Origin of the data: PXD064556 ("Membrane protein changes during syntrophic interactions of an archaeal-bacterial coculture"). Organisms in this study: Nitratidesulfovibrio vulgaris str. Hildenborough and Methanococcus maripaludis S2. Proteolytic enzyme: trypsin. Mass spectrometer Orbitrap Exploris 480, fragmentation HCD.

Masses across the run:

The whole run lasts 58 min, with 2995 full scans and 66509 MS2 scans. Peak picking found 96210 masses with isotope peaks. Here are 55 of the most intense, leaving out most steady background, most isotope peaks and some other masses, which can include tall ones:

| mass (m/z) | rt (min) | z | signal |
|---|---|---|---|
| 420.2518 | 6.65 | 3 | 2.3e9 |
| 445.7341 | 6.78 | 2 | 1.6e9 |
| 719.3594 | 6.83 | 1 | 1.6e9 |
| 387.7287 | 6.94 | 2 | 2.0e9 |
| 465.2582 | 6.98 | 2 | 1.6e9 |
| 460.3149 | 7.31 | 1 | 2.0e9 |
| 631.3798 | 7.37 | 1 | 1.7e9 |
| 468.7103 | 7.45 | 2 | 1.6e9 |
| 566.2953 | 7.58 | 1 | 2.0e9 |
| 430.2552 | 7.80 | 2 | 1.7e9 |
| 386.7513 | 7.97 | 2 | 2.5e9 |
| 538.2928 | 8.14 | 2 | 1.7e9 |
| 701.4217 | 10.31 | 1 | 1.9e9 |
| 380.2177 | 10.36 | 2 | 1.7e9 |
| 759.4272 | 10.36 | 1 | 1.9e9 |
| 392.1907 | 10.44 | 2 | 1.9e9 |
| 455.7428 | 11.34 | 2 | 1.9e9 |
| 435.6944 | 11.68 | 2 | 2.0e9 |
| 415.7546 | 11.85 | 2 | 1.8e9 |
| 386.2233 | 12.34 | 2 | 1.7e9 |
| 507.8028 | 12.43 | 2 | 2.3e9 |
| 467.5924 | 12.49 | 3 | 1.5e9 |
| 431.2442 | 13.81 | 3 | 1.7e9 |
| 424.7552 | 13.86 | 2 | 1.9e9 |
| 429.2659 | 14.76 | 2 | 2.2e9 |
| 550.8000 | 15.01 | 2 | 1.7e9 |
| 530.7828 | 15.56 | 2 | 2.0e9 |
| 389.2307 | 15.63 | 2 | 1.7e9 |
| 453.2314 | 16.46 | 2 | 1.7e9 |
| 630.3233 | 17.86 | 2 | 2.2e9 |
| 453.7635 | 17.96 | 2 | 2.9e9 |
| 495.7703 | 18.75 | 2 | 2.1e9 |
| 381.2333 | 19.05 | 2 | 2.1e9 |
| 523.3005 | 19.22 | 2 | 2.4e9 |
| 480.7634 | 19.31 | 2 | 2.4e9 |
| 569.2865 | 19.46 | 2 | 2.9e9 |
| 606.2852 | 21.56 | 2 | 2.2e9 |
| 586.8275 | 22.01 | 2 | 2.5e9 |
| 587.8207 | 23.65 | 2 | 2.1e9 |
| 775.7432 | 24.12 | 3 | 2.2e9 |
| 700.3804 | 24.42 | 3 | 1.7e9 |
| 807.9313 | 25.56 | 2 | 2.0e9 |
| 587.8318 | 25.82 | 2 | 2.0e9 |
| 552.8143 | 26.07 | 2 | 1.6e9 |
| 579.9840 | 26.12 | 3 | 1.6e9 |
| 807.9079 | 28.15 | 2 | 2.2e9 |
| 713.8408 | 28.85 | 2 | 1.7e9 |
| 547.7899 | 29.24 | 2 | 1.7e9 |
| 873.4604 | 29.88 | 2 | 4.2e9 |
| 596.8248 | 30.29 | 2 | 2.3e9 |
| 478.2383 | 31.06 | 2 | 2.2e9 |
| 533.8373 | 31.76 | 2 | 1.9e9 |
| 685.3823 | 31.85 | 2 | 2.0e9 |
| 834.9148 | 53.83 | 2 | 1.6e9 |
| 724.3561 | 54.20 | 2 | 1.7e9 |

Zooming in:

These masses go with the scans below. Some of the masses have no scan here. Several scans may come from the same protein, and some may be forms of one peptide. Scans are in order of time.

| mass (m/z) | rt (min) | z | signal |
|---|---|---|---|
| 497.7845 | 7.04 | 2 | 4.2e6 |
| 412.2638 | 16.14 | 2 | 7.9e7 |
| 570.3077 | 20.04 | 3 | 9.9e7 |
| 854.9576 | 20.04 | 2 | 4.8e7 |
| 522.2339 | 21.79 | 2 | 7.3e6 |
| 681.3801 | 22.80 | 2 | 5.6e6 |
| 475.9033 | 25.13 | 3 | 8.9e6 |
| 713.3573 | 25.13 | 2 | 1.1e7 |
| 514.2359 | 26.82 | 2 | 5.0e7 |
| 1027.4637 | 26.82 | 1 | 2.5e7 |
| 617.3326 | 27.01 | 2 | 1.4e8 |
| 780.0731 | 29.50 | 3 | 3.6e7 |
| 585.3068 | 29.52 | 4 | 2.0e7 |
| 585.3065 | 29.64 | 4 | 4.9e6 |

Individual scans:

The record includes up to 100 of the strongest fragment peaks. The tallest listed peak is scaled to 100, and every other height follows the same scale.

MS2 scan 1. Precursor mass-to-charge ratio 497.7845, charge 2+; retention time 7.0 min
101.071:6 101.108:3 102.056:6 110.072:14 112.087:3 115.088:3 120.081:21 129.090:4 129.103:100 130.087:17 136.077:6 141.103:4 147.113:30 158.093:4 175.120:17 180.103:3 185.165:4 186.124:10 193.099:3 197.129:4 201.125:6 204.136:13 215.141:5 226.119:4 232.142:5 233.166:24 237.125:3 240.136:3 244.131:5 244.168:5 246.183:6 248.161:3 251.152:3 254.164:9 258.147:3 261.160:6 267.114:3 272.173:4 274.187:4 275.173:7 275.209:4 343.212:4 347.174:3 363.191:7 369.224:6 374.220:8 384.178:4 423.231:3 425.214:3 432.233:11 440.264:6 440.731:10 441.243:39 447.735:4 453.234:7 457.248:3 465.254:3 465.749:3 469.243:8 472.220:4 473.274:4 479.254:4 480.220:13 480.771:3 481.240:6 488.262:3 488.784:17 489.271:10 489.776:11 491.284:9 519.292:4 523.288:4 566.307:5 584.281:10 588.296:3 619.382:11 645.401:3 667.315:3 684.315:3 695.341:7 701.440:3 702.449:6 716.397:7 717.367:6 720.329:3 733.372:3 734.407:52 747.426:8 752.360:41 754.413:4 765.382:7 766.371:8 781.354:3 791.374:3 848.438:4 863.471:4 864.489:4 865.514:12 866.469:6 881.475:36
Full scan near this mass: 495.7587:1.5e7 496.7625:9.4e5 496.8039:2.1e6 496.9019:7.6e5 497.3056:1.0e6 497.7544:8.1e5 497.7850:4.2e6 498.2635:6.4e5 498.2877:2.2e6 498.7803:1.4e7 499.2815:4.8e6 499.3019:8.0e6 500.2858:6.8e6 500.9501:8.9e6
Assignments:
* 147.113 = y1 +K
* 363.191 = y3 +SE
* 491.284 = y4 +K
* 619.382 = y5 +K
* 734.407 = y6 +D
* 881.475 = y7 +F
* 441.243 = y7^2+
* 261.160 = b2 +IF
* 129.103 = y1-18
* 130.087 = y1-17
* 258.147 = y2-18
* 473.274 = y4-18
* 716.397 = y6-18
* 863.471 = y7-18
* 432.233 = y7-18^2+
* 244.131 = b4-17^2+
* 233.166 = a2
* 488.784 = parent-18^2+
* 489.271 = parent-17^2+
* 519.292 = FDKK internal
* 101.108 = immonium K
* 102.056 = immonium E
* 120.081 = immonium F
* 489.776 = parent-17^2+ iso1
Best candidate: IFDKKSEK (almost certain)
Protein: 2-amino-3,7-dideoxy-D-threo-hept-6-ulosonate synthase (aroA', Q6LZE3, Methanococcus maripaludis)

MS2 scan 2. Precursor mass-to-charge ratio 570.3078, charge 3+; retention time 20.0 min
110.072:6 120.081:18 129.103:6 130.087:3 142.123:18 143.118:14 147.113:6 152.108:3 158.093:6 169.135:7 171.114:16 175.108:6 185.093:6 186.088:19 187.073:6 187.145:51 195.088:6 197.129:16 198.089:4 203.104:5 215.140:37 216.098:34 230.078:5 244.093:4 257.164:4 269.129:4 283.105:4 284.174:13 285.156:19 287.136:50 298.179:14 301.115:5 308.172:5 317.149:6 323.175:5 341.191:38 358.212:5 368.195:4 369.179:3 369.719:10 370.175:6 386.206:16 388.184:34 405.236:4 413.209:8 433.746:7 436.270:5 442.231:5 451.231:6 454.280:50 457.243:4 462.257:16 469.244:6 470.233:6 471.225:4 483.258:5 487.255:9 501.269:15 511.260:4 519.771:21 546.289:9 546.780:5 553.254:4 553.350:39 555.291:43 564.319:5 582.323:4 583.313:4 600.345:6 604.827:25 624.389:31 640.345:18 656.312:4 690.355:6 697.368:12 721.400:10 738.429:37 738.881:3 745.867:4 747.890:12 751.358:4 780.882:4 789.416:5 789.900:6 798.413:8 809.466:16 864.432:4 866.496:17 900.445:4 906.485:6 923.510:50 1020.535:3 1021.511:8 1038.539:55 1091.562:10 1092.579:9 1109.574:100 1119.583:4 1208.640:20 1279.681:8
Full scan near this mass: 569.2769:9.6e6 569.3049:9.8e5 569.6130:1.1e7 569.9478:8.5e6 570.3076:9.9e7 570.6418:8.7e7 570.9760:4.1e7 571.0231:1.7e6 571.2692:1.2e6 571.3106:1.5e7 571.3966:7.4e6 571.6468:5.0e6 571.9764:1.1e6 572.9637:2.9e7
Assignments:
* 147.113 = y1 +K
* 284.174 = y2 +H
* 341.191 = y3 +G
* 454.280 = y4 +L
* 553.350 = y5 +V
* 624.389 = y6 +A
* 738.429 = y7 +N
* 369.719 = y7^2+
* 809.466 = y8 +A
* 405.236 = y8^2+
* 866.496 = y9 +G
* 433.746 = y9^2+
* 923.510 = y10 +G
* 462.257 = y10^2+
* 1038.539 = y11 +D
* 519.771 = y11^2+
* 1109.574 = y12 +A
* 555.291 = y12^2+
* 1208.640 = y13 +V
* 604.827 = y13^2+
* 1279.681 = y14 +A
* 640.345 = y14^2+
* 697.368 = y15^2+ +N
* 747.890 = y16^2+ +T
* 798.413 = y17^2+ +T
* 215.140 = b2 +IT
* 501.269 = b5 +TNA
* 600.345 = b6 +V
* 900.445 = b10
* 129.103 = y1-18
* 130.087 = y1-17
* 436.270 = y4-18
* 721.400 = y7-17
* 906.485 = y10-17
* 1020.535 = y11-18
* 1021.511 = y11-17
* 511.260 = y11-17^2+
* 1091.562 = y12-18
* 546.289 = y12-18^2+
* 546.780 = y12-17^2+
* 738.881 = y16-18^2+
* 789.416 = y17-18^2+
* 789.900 = y17-17^2+
* 197.129 = b2-18
* 298.179 = b3-18
* 413.209 = b4-17
* 483.258 = b5-18
* 582.323 = b6-18
* 583.313 = b6-17
* 187.145 = a2
* 143.118 = AV-28 internal
* 158.093 = NA-28 internal
* 171.114 = AV internal
* 175.108 = TT-28 internal
* 185.093 = TT-18 internal
* 186.088 = NA internal
* 187.073 = AD internal
* 195.088 = GH internal
* 198.089 = TN-18 internal
* 203.104 = TT internal
* 216.098 = TN internal
* 230.078 = DGG internal
* 244.093 = ADG internal
* 285.156 = NAV internal
* 287.136 = TNA internal
* 301.115 = ADGG internal
* 308.172 = LGH internal
* 317.149 = TTN internal
* 386.206 = TNAV internal
* 388.184 = TTNA internal
* 110.072 = immonium H
Best candidate: ITTNAVADGGANAVLGHK (almost certain)
Protein: 2-amino-3,7-dideoxy-D-threo-hept-6-ulosonate synthase (aroA', Q6LZE3, Methanococcus maripaludis)

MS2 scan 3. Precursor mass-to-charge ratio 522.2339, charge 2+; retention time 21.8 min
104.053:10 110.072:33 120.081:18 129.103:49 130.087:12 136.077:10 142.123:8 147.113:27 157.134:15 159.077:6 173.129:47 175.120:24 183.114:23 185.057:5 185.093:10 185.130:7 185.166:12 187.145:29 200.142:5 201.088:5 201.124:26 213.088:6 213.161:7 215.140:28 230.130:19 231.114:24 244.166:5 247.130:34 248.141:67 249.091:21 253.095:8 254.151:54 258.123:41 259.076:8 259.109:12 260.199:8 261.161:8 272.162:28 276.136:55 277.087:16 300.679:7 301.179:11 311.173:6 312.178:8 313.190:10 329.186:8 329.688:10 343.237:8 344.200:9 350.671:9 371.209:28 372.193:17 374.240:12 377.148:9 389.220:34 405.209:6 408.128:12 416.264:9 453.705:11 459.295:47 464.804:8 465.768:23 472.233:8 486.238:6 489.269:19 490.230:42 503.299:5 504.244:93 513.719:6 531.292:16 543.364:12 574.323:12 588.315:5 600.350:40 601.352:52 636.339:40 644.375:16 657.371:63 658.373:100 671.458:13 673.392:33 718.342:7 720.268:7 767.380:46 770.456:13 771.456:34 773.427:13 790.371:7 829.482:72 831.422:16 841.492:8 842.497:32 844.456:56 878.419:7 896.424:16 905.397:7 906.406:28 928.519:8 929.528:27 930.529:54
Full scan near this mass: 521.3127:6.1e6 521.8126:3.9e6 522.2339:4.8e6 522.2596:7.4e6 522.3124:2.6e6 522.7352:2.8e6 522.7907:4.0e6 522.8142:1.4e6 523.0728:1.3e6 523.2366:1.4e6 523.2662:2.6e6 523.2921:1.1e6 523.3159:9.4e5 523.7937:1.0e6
Assignments:
* 147.113 = y1 +K
* 260.199 = y2 +I
* 374.240 = y3 +N
* 489.269 = y4 +D
* 636.339 = y5 +F
* 767.380 = y6 +M
* 896.424 = y7 +E
* 277.087 = b2 +M(+15.99)E
* 408.128 = b3 +M
* 129.103 = y1-18
* 130.087 = y1-17
* 878.419 = y7-18
* 213.088 = b2-64
* 259.076 = b2-18
* 720.268 = b6-64
* 249.091 = a2
* 490.230 = parent-64^2+
* 513.719 = parent-17^2+
* 104.053 = immonium M
* 120.081 = immonium F
Best candidate: M(+15.99)EMFDNIK (highly likely)
Protein: 2-amino-3,7-dideoxy-D-threo-hept-6-ulosonate synthase (aroA', Q6LZE3, Methanococcus maripaludis)
Further peaks fit a co-eluting peptide: LSALGPGGLTR, 2+, precursor 521.31. Ions: y1 175.120, b2 201.124, b3 272.162, y5 503.299, y6 600.350, y7 657.371, y8 770.456, y9 841.492

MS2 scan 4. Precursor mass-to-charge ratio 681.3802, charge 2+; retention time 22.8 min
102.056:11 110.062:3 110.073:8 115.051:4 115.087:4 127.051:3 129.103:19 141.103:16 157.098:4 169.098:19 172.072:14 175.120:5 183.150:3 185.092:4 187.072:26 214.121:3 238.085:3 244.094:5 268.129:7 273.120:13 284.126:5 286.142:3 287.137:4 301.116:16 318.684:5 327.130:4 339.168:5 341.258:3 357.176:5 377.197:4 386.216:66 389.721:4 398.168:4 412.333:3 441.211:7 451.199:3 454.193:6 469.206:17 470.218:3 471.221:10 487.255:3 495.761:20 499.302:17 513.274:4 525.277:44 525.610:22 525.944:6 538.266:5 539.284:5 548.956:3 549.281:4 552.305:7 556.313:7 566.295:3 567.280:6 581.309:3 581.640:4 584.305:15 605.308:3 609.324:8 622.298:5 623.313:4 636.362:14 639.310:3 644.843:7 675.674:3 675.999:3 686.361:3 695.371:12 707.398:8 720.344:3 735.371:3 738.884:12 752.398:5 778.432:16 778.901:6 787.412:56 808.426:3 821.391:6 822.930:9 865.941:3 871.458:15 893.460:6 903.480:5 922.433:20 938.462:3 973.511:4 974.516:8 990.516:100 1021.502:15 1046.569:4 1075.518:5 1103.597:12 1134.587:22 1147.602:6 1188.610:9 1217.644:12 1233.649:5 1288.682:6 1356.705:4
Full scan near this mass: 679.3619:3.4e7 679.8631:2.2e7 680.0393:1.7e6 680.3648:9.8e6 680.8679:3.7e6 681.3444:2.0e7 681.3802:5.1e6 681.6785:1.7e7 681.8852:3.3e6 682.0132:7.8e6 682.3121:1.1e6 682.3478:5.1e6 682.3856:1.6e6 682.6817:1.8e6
Assignments:
* 175.120 = y1 +R
* 377.197 = y3 +AM
* 720.344 = y6 +VED
* 821.391 = y7 +T
* 922.433 = y8 +T
* 1021.502 = y9 +V
* 1134.587 = y10 +I
* 1233.649 = y11 +V
* 341.258 = b3 +KVI
* 102.056 = immonium E
Best candidate: KVIVTTVEDAMR (highly likely)
Protein: 2-amino-3,7-dideoxy-D-threo-hept-6-ulosonate synthase (aroA', Q6LZE3, Methanococcus maripaludis)
Further peaks fit a co-eluting peptide: GGGEPAPSTANLPDAAHLPGGR, 3+, precursor 681.34. Ions: b2 115.051, b3 172.072, b4 301.116, y4 386.216, b5 398.168, b6 469.206, y5 499.302, y6 636.362, y7 707.398, y8 778.432, y9 893.460, y10 990.516, y11 1103.597, y12 1217.644, y13 1288.682

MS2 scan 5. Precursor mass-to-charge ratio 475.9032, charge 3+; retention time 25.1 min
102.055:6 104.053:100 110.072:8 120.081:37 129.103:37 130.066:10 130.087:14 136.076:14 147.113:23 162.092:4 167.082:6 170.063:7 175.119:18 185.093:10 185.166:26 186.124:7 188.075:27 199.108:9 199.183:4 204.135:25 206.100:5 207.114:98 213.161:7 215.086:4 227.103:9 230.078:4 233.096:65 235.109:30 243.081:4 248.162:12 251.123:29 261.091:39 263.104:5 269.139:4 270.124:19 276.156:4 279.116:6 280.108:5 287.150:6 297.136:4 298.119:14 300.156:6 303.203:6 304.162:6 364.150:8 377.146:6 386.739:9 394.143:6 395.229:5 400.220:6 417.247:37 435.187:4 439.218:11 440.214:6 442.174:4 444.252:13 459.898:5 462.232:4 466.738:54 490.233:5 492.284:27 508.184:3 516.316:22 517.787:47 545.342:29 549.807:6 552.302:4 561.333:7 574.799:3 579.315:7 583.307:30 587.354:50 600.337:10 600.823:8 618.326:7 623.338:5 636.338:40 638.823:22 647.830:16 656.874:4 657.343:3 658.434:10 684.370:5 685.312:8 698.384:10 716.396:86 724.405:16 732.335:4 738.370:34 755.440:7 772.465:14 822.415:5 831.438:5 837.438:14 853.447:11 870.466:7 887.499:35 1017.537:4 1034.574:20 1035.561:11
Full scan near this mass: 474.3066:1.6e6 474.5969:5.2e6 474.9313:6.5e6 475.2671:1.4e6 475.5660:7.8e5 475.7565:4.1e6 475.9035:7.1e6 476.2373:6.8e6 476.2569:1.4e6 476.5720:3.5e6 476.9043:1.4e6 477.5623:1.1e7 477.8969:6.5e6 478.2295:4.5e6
Assignments:
* 147.113 = y1 +K
* 204.135 = y2 +G
* 303.203 = y3 +V
* 417.247 = y4 +N
* 545.342 = y5 +K
* 772.465 = y7 +NI
* 386.739 = y7^2+
* 887.499 = y8 +D
* 444.252 = y8^2+
* 1034.574 = y9 +F
* 517.787 = y9^2+
* 583.307 = y10^2+ +M
* 647.830 = y11^2+ +E
* 261.091 = b2 +ME
* 129.103 = y1-18
* 130.087 = y1-17
* 186.124 = y2-18
* 400.220 = y4-17
* 755.440 = y7-17
* 870.466 = y8-17
* 1017.537 = y9-17
* 574.799 = y10-17^2+
* 638.823 = y11-18^2+
* 243.081 = b2-18
* 233.096 = a2
* 377.146 = FDN internal
* 394.143 = MFD internal
* 490.233 = FDNI internal
* 508.184 = MFDN internal
* 102.055 = immonium E
* 104.053 = immonium M
* 120.081 = immonium F
Best candidate: MEMFDNIKNVGK (almost certain)
Protein: 2-amino-3,7-dideoxy-D-threo-hept-6-ulosonate synthase (aroA', Q6LZE3, Methanococcus maripaludis)
Further peaks fit a co-eluting peptide: SFEAVLER, 2+, precursor 475.75. Ions: y1 175.119, b2 235.109, y2 304.162, b3 364.150, b4 435.187, y4 516.316, y5 587.354, y6 716.396

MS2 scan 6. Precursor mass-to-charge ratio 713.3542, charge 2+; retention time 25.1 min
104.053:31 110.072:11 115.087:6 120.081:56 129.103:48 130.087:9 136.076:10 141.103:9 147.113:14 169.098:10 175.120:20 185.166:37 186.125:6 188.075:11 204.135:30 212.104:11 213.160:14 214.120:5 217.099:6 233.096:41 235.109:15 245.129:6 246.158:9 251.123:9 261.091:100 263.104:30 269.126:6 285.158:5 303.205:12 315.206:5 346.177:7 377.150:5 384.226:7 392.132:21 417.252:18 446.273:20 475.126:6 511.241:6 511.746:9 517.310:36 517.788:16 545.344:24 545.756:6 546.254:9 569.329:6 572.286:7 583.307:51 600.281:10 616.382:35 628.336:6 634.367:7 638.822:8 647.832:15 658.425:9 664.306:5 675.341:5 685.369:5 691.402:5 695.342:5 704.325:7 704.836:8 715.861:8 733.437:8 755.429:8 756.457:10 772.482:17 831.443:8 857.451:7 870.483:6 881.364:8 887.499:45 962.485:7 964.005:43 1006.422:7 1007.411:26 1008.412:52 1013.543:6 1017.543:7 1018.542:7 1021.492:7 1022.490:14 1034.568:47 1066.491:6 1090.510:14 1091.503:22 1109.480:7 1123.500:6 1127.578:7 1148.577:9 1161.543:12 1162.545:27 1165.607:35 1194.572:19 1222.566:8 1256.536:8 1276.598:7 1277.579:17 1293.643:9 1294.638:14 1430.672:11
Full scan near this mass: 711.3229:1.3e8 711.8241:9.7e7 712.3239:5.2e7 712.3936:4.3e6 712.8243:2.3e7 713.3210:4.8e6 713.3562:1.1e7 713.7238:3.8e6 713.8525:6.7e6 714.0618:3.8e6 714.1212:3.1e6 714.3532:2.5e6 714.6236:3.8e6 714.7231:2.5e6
Same neutral mass as scan 5, in a different charge state and at about the same time. Recurring here: that scan's y3, y4, y5, y8, y9, y9^2+, y10^2+ and y11^2+.
Assignments:
* 147.113 = y1 +K
* 204.135 = y2 +G
* 303.205 = y3 +V
* 417.252 = y4 +N
* 545.344 = y5 +K
* 658.425 = y6 +I
* 887.499 = y8 +DN
* 1034.568 = y9 +F
* 517.788 = y9^2+
* 1165.607 = y10 +M
* 583.307 = y10^2+
* 647.832 = y11^2+ +E
* 261.091 = b2 +ME
* 392.132 = b3 +M
* 881.364 = b7
* 1123.500 = b9 +KN
* 1222.566 = b10 +V
* 129.103 = y1-18
* 130.087 = y1-17
* 186.125 = y2-18
* 1017.543 = y9-17
* 1148.577 = y10-17
* 638.822 = y11-18^2+
* 233.096 = a2
* 1194.572 = a10
* 704.836 = parent-17^2+
* 214.120 = NV internal
* 235.109 = FD-28 internal
* 263.104 = FD internal
* 377.150 = FDN internal
* 104.053 = immonium M
* 120.081 = immonium F
* 1018.542 = y9-17 iso1
Best candidate: MEMFDNIKNVGK (almost certain)
Protein: 2-amino-3,7-dideoxy-D-threo-hept-6-ulosonate synthase (aroA', Q6LZE3, Methanococcus maripaludis)

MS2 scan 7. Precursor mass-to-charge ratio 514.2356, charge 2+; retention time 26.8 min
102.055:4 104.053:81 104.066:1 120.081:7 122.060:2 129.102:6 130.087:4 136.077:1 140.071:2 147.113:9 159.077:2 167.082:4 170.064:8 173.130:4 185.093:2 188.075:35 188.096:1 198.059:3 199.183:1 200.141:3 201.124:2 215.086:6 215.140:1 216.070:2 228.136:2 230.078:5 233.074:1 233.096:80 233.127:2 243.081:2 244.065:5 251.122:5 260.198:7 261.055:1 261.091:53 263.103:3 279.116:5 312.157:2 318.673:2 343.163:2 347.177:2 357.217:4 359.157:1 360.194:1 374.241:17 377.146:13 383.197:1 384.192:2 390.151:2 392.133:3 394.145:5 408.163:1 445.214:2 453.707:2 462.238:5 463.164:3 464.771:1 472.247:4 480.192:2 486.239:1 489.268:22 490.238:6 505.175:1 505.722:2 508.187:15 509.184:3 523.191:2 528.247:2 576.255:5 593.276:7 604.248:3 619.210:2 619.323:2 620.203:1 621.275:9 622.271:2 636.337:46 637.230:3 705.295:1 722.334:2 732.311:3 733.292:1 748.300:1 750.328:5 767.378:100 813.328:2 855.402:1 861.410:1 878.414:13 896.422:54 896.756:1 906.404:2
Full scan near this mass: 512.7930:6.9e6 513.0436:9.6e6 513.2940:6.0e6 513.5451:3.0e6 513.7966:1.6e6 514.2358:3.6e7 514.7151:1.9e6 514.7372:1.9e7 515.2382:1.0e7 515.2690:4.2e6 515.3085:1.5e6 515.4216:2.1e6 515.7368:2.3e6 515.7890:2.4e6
Relative to scan 3, the neutral mass is about 16.00 Da lighter. Shared peaks include scan 3's y1, y2, y3, y4, y5, y6 and y7. Shifted by that mass: scan 3's b2 to 261.091, b3 to 392.133.
Assignments:
* 147.113 = y1 +K
* 260.198 = y2 +I
* 374.241 = y3 +N
* 489.268 = y4 +D
* 636.337 = y5 +F
* 318.673 = y5^2+
* 767.378 = y6 +M
* 384.192 = y6^2+
* 896.422 = y7 +E
* 261.091 = b2 +ME
* 392.133 = b3 +M
* 129.102 = y1-18
* 130.087 = y1-17
* 357.217 = y3-17
* 472.247 = y4-17
* 878.414 = y7-18
* 243.081 = b2-18
* 233.096 = a2
* 505.722 = parent-17^2+
* 200.141 = NI-28 internal
* 228.136 = NI internal
* 230.078 = DN internal
* 251.122 = MF-28 internal
* 263.103 = FD internal
* 279.116 = MF internal
* 343.163 = DNI internal
* 377.146 = FDN internal
* 390.151 = EMF-18 internal
* 394.145 = MFD internal
* 408.163 = EMF internal
* 508.187 = MFDN internal
* 523.191 = EMFD internal
* 102.055 = immonium E
* 104.053 = immonium M
* 120.081 = immonium F
Best candidate: MEMFDNIK (almost certain)
Protein: 2-amino-3,7-dideoxy-D-threo-hept-6-ulosonate synthase (aroA', Q6LZE3, Methanococcus maripaludis)

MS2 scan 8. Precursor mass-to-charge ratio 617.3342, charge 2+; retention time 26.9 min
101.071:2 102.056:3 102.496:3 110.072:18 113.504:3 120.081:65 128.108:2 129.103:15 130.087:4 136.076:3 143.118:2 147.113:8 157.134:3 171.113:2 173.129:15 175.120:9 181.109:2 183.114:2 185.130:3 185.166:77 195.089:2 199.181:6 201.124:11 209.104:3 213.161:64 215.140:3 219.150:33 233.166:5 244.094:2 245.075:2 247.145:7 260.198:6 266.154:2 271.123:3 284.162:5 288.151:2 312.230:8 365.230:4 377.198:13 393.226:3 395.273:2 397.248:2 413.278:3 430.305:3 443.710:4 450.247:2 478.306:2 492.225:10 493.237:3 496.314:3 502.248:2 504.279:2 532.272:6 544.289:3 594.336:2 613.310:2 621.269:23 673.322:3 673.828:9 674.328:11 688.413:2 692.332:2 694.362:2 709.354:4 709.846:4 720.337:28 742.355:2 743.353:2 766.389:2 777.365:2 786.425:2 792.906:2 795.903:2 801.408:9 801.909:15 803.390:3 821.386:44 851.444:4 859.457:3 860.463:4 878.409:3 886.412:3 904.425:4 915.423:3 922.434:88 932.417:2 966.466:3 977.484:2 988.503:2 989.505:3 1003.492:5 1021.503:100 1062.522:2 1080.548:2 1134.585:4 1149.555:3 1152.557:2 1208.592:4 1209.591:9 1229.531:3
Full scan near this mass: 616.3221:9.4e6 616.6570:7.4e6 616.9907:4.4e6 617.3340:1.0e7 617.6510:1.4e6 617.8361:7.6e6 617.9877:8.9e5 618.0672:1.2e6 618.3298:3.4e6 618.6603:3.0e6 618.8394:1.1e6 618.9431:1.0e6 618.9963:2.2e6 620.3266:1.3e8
Against scan 4, the neutral mass is about 128.09 Da lighter. Recurring here: that scan's y1, y3, y6, y7, y8, y9 and y10. Shifted by that mass: that scan's b3 to 213.161 (b2 here).
Assignments:
* 175.120 = y1 +R
* 377.198 = y3 +AM
* 492.225 = y4 +D
* 621.269 = y5 +E
* 720.337 = y6 +V
* 821.386 = y7 +T
* 922.434 = y8 +T
* 1021.503 = y9 +V
* 1134.585 = y10 +I
* 213.161 = b2 +VI
* 312.230 = b3 +V
* 413.278 = b4 +T
* 288.151 = y2-18
* 904.425 = y8-18
* 1003.492 = y9-18
* 502.248 = y9-18^2+
* 496.314 = b5-18
* 185.166 = a2
* 173.129 = VT-28 internal
* 183.114 = VT-18 internal
* 201.124 = VT internal
* 102.056 = immonium E
Best candidate: VIVTTVEDAMR (almost certain)
Protein: 2-amino-3,7-dideoxy-D-threo-hept-6-ulosonate synthase (aroA', Q6LZE3, Methanococcus maripaludis)

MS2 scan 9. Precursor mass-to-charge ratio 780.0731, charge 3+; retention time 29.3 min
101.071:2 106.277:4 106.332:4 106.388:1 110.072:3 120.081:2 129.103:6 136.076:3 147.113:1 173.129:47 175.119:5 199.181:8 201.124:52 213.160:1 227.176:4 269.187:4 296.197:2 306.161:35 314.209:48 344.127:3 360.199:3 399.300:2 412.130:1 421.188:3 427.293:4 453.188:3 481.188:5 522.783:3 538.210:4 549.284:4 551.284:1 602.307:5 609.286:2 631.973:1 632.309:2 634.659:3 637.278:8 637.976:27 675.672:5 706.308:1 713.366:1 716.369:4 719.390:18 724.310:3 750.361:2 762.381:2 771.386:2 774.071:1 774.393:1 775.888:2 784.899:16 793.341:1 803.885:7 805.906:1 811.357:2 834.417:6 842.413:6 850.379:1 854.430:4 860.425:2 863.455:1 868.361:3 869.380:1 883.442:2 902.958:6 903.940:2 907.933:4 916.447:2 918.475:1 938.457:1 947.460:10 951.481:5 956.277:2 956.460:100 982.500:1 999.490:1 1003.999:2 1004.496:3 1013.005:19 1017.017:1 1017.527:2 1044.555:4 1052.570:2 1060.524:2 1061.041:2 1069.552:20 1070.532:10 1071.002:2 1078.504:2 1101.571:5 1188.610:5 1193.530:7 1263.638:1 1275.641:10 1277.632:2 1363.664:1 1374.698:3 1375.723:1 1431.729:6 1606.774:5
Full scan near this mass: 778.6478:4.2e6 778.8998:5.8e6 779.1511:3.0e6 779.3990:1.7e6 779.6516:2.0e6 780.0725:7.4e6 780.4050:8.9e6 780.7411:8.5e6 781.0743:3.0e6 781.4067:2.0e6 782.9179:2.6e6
Assignments:
* 175.119 = y1 +R
* 306.161 = y2 +M
* 421.188 = y3 +D
* 549.284 = y4 +K
* 719.390 = y6 +GI
* 360.199 = y6^2+
* 834.417 = y7 +D
* 1044.555 = y9 +PL
* 522.783 = y9^2+
* 1101.571 = y10 +G
* 1188.610 = y11 +S
* 1275.641 = y12 +S
* 1374.698 = y13 +V
* 1431.729 = y14 +G
* 716.369 = y14^2+
* 784.899 = y15^2+ +H
* 842.413 = y16^2+ +D
* 907.933 = y17^2+ +M
* 956.460 = y18^2+ +P
* 1013.005 = y19^2+ +I
* 675.672 = y19^3+
* 1069.552 = y20^2+ +I
* 713.366 = y20^3+
* 201.124 = b2 +TV
* 314.209 = b3 +I
* 427.293 = b4 +I
* 1017.017 = b20^2+
* 775.888 = y15-18^2+
* 947.460 = y18-18^2+
* 1003.999 = y19-18^2+
* 1004.496 = y19-17^2+
* 1061.041 = y20-17^2+
* 296.197 = b3-18
* 173.129 = a2
* 399.300 = a4
* 774.071 = parent-18^3+
* 774.393 = parent-17^3+
* 199.181 = II-28 internal
* 213.160 = VI internal
* 227.176 = II internal
* 344.127 = PMD internal
* 481.188 = PMDH internal
* 538.210 = PMDHG internal
* 637.278 = PMDHGV internal
* 110.072 = immonium H
* 1017.527 = b20^2+ iso1
Best candidate: TVIIPMDHGVSSGPLDGIKDMR (about even); else TVIIPMDHGVSSGPLDGLKDMR (about even)
Leucine and isoleucine cannot be told apart here.
Protein: 2-amino-3,7-dideoxy-D-threo-hept-6-ulosonate synthase (aroA', Q6LZE3, Methanococcus maripaludis)

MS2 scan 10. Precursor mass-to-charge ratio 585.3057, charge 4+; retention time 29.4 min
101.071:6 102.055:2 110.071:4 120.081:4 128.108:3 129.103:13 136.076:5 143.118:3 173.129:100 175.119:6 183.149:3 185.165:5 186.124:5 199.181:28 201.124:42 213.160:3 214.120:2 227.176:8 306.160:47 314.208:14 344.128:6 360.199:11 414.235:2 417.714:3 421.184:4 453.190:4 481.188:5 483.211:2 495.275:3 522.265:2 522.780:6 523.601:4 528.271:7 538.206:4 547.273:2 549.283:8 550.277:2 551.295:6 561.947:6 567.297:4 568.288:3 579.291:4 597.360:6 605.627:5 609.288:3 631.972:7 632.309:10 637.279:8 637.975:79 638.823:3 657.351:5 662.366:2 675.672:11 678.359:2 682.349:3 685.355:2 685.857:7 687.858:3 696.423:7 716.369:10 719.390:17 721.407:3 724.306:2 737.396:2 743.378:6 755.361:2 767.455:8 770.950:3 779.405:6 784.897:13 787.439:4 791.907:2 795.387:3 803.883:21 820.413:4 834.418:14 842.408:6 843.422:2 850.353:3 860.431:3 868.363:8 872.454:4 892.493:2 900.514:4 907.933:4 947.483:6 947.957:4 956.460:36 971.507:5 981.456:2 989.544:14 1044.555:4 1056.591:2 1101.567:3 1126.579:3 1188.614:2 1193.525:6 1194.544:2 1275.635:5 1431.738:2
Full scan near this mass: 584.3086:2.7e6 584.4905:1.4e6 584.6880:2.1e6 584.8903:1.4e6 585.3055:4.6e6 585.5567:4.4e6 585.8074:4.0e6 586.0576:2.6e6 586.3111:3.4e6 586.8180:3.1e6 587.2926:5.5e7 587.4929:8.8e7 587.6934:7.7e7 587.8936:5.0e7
Assignments:
* 175.119 = y1 +R
* 306.160 = y2 +M
* 421.184 = y3 +D
* 549.283 = y4 +K
* 662.366 = y5 +I
* 719.390 = y6 +G
* 360.199 = y6^2+
* 834.418 = y7 +D
* 417.714 = y7^2+
* 1044.555 = y9 +PL
* 522.780 = y9^2+
* 1101.567 = y10 +G
* 551.295 = y10^2+
* 1188.614 = y11 +S
* 1275.635 = y12 +S
* 687.858 = y13^2+ +V
* 1431.738 = y14 +G
* 716.369 = y14^2+
* 784.897 = y15^2+ +H
* 523.601 = y15^3+
* 842.408 = y16^2+ +D
* 561.947 = y16^3+
* 907.933 = y17^2+ +M
* 605.627 = y17^3+
* 956.460 = y18^2+ +P
* 637.975 = y18^3+
* 675.672 = y19^3+ +I
* 201.124 = b2 +TV
* 314.208 = b3 +I
* 678.359 = b20^3+
* 947.957 = y18-17^2+
* 638.823 = b13-18^2+
* 173.129 = a2
* 185.165 = VI-28 internal
* 199.181 = II-28 internal
* 213.160 = VI internal
* 227.176 = II internal
* 344.128 = PMD internal
* 414.235 = DGIK internal
* 481.188 = PMDH internal
* 538.206 = PMDHG internal
* 637.279 = PMDHGV internal
* 110.071 = immonium H
Best candidate: TVIIPMDHGVSSGPLDGIKDMR (about even); else TVIIPMDHGVSSGPLDGLKDMR (about even)
Leucine and isoleucine cannot be told apart here.
Protein: 2-amino-3,7-dideoxy-D-threo-hept-6-ulosonate synthase (aroA', Q6LZE3, Methanococcus maripaludis)

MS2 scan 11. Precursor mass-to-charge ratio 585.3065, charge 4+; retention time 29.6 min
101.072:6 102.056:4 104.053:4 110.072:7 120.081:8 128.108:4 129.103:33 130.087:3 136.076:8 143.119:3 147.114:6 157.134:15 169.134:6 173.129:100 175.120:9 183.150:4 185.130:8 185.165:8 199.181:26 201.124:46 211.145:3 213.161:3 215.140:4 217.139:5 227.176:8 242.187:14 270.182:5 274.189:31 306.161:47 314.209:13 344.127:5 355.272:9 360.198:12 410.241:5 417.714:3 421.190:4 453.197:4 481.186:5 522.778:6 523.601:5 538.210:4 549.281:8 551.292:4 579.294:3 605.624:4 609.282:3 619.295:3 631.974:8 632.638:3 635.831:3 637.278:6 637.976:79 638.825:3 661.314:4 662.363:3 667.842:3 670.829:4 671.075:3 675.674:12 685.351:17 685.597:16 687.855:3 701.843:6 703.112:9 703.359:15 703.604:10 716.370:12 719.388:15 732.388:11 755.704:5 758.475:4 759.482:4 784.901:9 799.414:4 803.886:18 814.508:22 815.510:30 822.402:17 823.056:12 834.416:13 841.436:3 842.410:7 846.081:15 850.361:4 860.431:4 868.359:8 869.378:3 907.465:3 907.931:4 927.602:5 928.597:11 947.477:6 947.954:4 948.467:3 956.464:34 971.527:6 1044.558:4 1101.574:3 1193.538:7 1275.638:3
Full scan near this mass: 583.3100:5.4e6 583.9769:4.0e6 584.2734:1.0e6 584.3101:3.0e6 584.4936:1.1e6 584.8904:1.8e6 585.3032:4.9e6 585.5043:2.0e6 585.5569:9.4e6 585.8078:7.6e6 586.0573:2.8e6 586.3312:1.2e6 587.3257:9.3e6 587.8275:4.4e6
Assignments:
* 175.120 = y1 +R
* 306.161 = y2 +M
* 421.190 = y3 +D
* 549.281 = y4 +K
* 662.363 = y5 +I
* 719.388 = y6 +G
* 360.198 = y6^2+
* 834.416 = y7 +D
* 417.714 = y7^2+
* 1044.558 = y9 +PL
* 522.778 = y9^2+
* 1101.574 = y10 +G
* 551.292 = y10^2+
* 1275.638 = y12 +SS
* 687.855 = y13^2+ +V
* 716.370 = y14^2+ +G
* 784.901 = y15^2+ +H
* 523.601 = y15^3+
* 842.410 = y16^2+ +D
* 907.931 = y17^2+ +M
* 605.624 = y17^3+
* 956.464 = y18^2+ +P
* 637.976 = y18^3+
* 675.674 = y19^3+ +I
* 201.124 = b2 +TV
* 314.209 = b3 +I
* 907.465 = b8
* 947.954 = y18-17^2+
* 638.825 = b13-18^2+
* 173.129 = a2
* 183.150 = IP-28 internal
* 185.165 = VI-28 internal
* 199.181 = II-28 internal
* 211.145 = IP internal
* 213.161 = VI internal
* 227.176 = II internal
* 242.187 = IK internal
* 344.127 = PMD internal
* 481.186 = PMDH internal
* 538.210 = PMDHG internal
* 637.278 = PMDHGV internal
* 104.053 = immonium M
* 110.072 = immonium H
Best candidate: TVIIPMDHGVSSGPLDGIKDMR (about even); else TVIIPMDHGVSSGPLDGLKDMR (about even)
Leucine and isoleucine cannot be told apart here.
Protein: 2-amino-3,7-dideoxy-D-threo-hept-6-ulosonate synthase (aroA', Q6LZE3, Methanococcus maripaludis)

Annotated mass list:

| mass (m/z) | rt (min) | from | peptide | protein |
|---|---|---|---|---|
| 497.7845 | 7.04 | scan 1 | IFDKKSEK | aroA' |
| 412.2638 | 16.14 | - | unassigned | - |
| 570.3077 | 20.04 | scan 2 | ITTNAVADGGANAVLGHK | aroA' |
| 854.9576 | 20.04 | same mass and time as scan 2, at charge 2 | ITTNAVADGGANAVLGHK | aroA' |
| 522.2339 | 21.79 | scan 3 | M(+15.99)EMFDNIK | aroA' |
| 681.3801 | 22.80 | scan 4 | KVIVTTVEDAMR | aroA' |
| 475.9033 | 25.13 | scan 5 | MEMFDNIKNVGK | aroA' |
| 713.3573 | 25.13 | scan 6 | MEMFDNIKNVGK | aroA' |
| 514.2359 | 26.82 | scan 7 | MEMFDNIK | aroA' |
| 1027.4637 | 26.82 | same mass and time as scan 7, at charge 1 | MEMFDNIK | aroA' |
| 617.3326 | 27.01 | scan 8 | VIVTTVEDAMR | aroA' |
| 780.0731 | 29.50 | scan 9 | TVIIPMDHGVSSGPLDGIKDMR (I or L uncertain) | aroA' |
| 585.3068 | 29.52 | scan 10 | TVIIPMDHGVSSGPLDGIKDMR (I or L uncertain) | aroA' |
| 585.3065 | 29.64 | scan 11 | TVIIPMDHGVSSGPLDGIKDMR (I or L uncertain) | aroA' |

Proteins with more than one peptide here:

- Scans 1, 2, 3, 4, 5, 6, 7, 8, 9, 10 and 11: 7 peptides of 2-amino-3,7-dideoxy-D-threo-hept-6-ulosonate synthase (aroA', Q6LZE3, Methanococcus maripaludis). These scans cover residues 1-12, 19-66 and 99-110 of its 272 residues.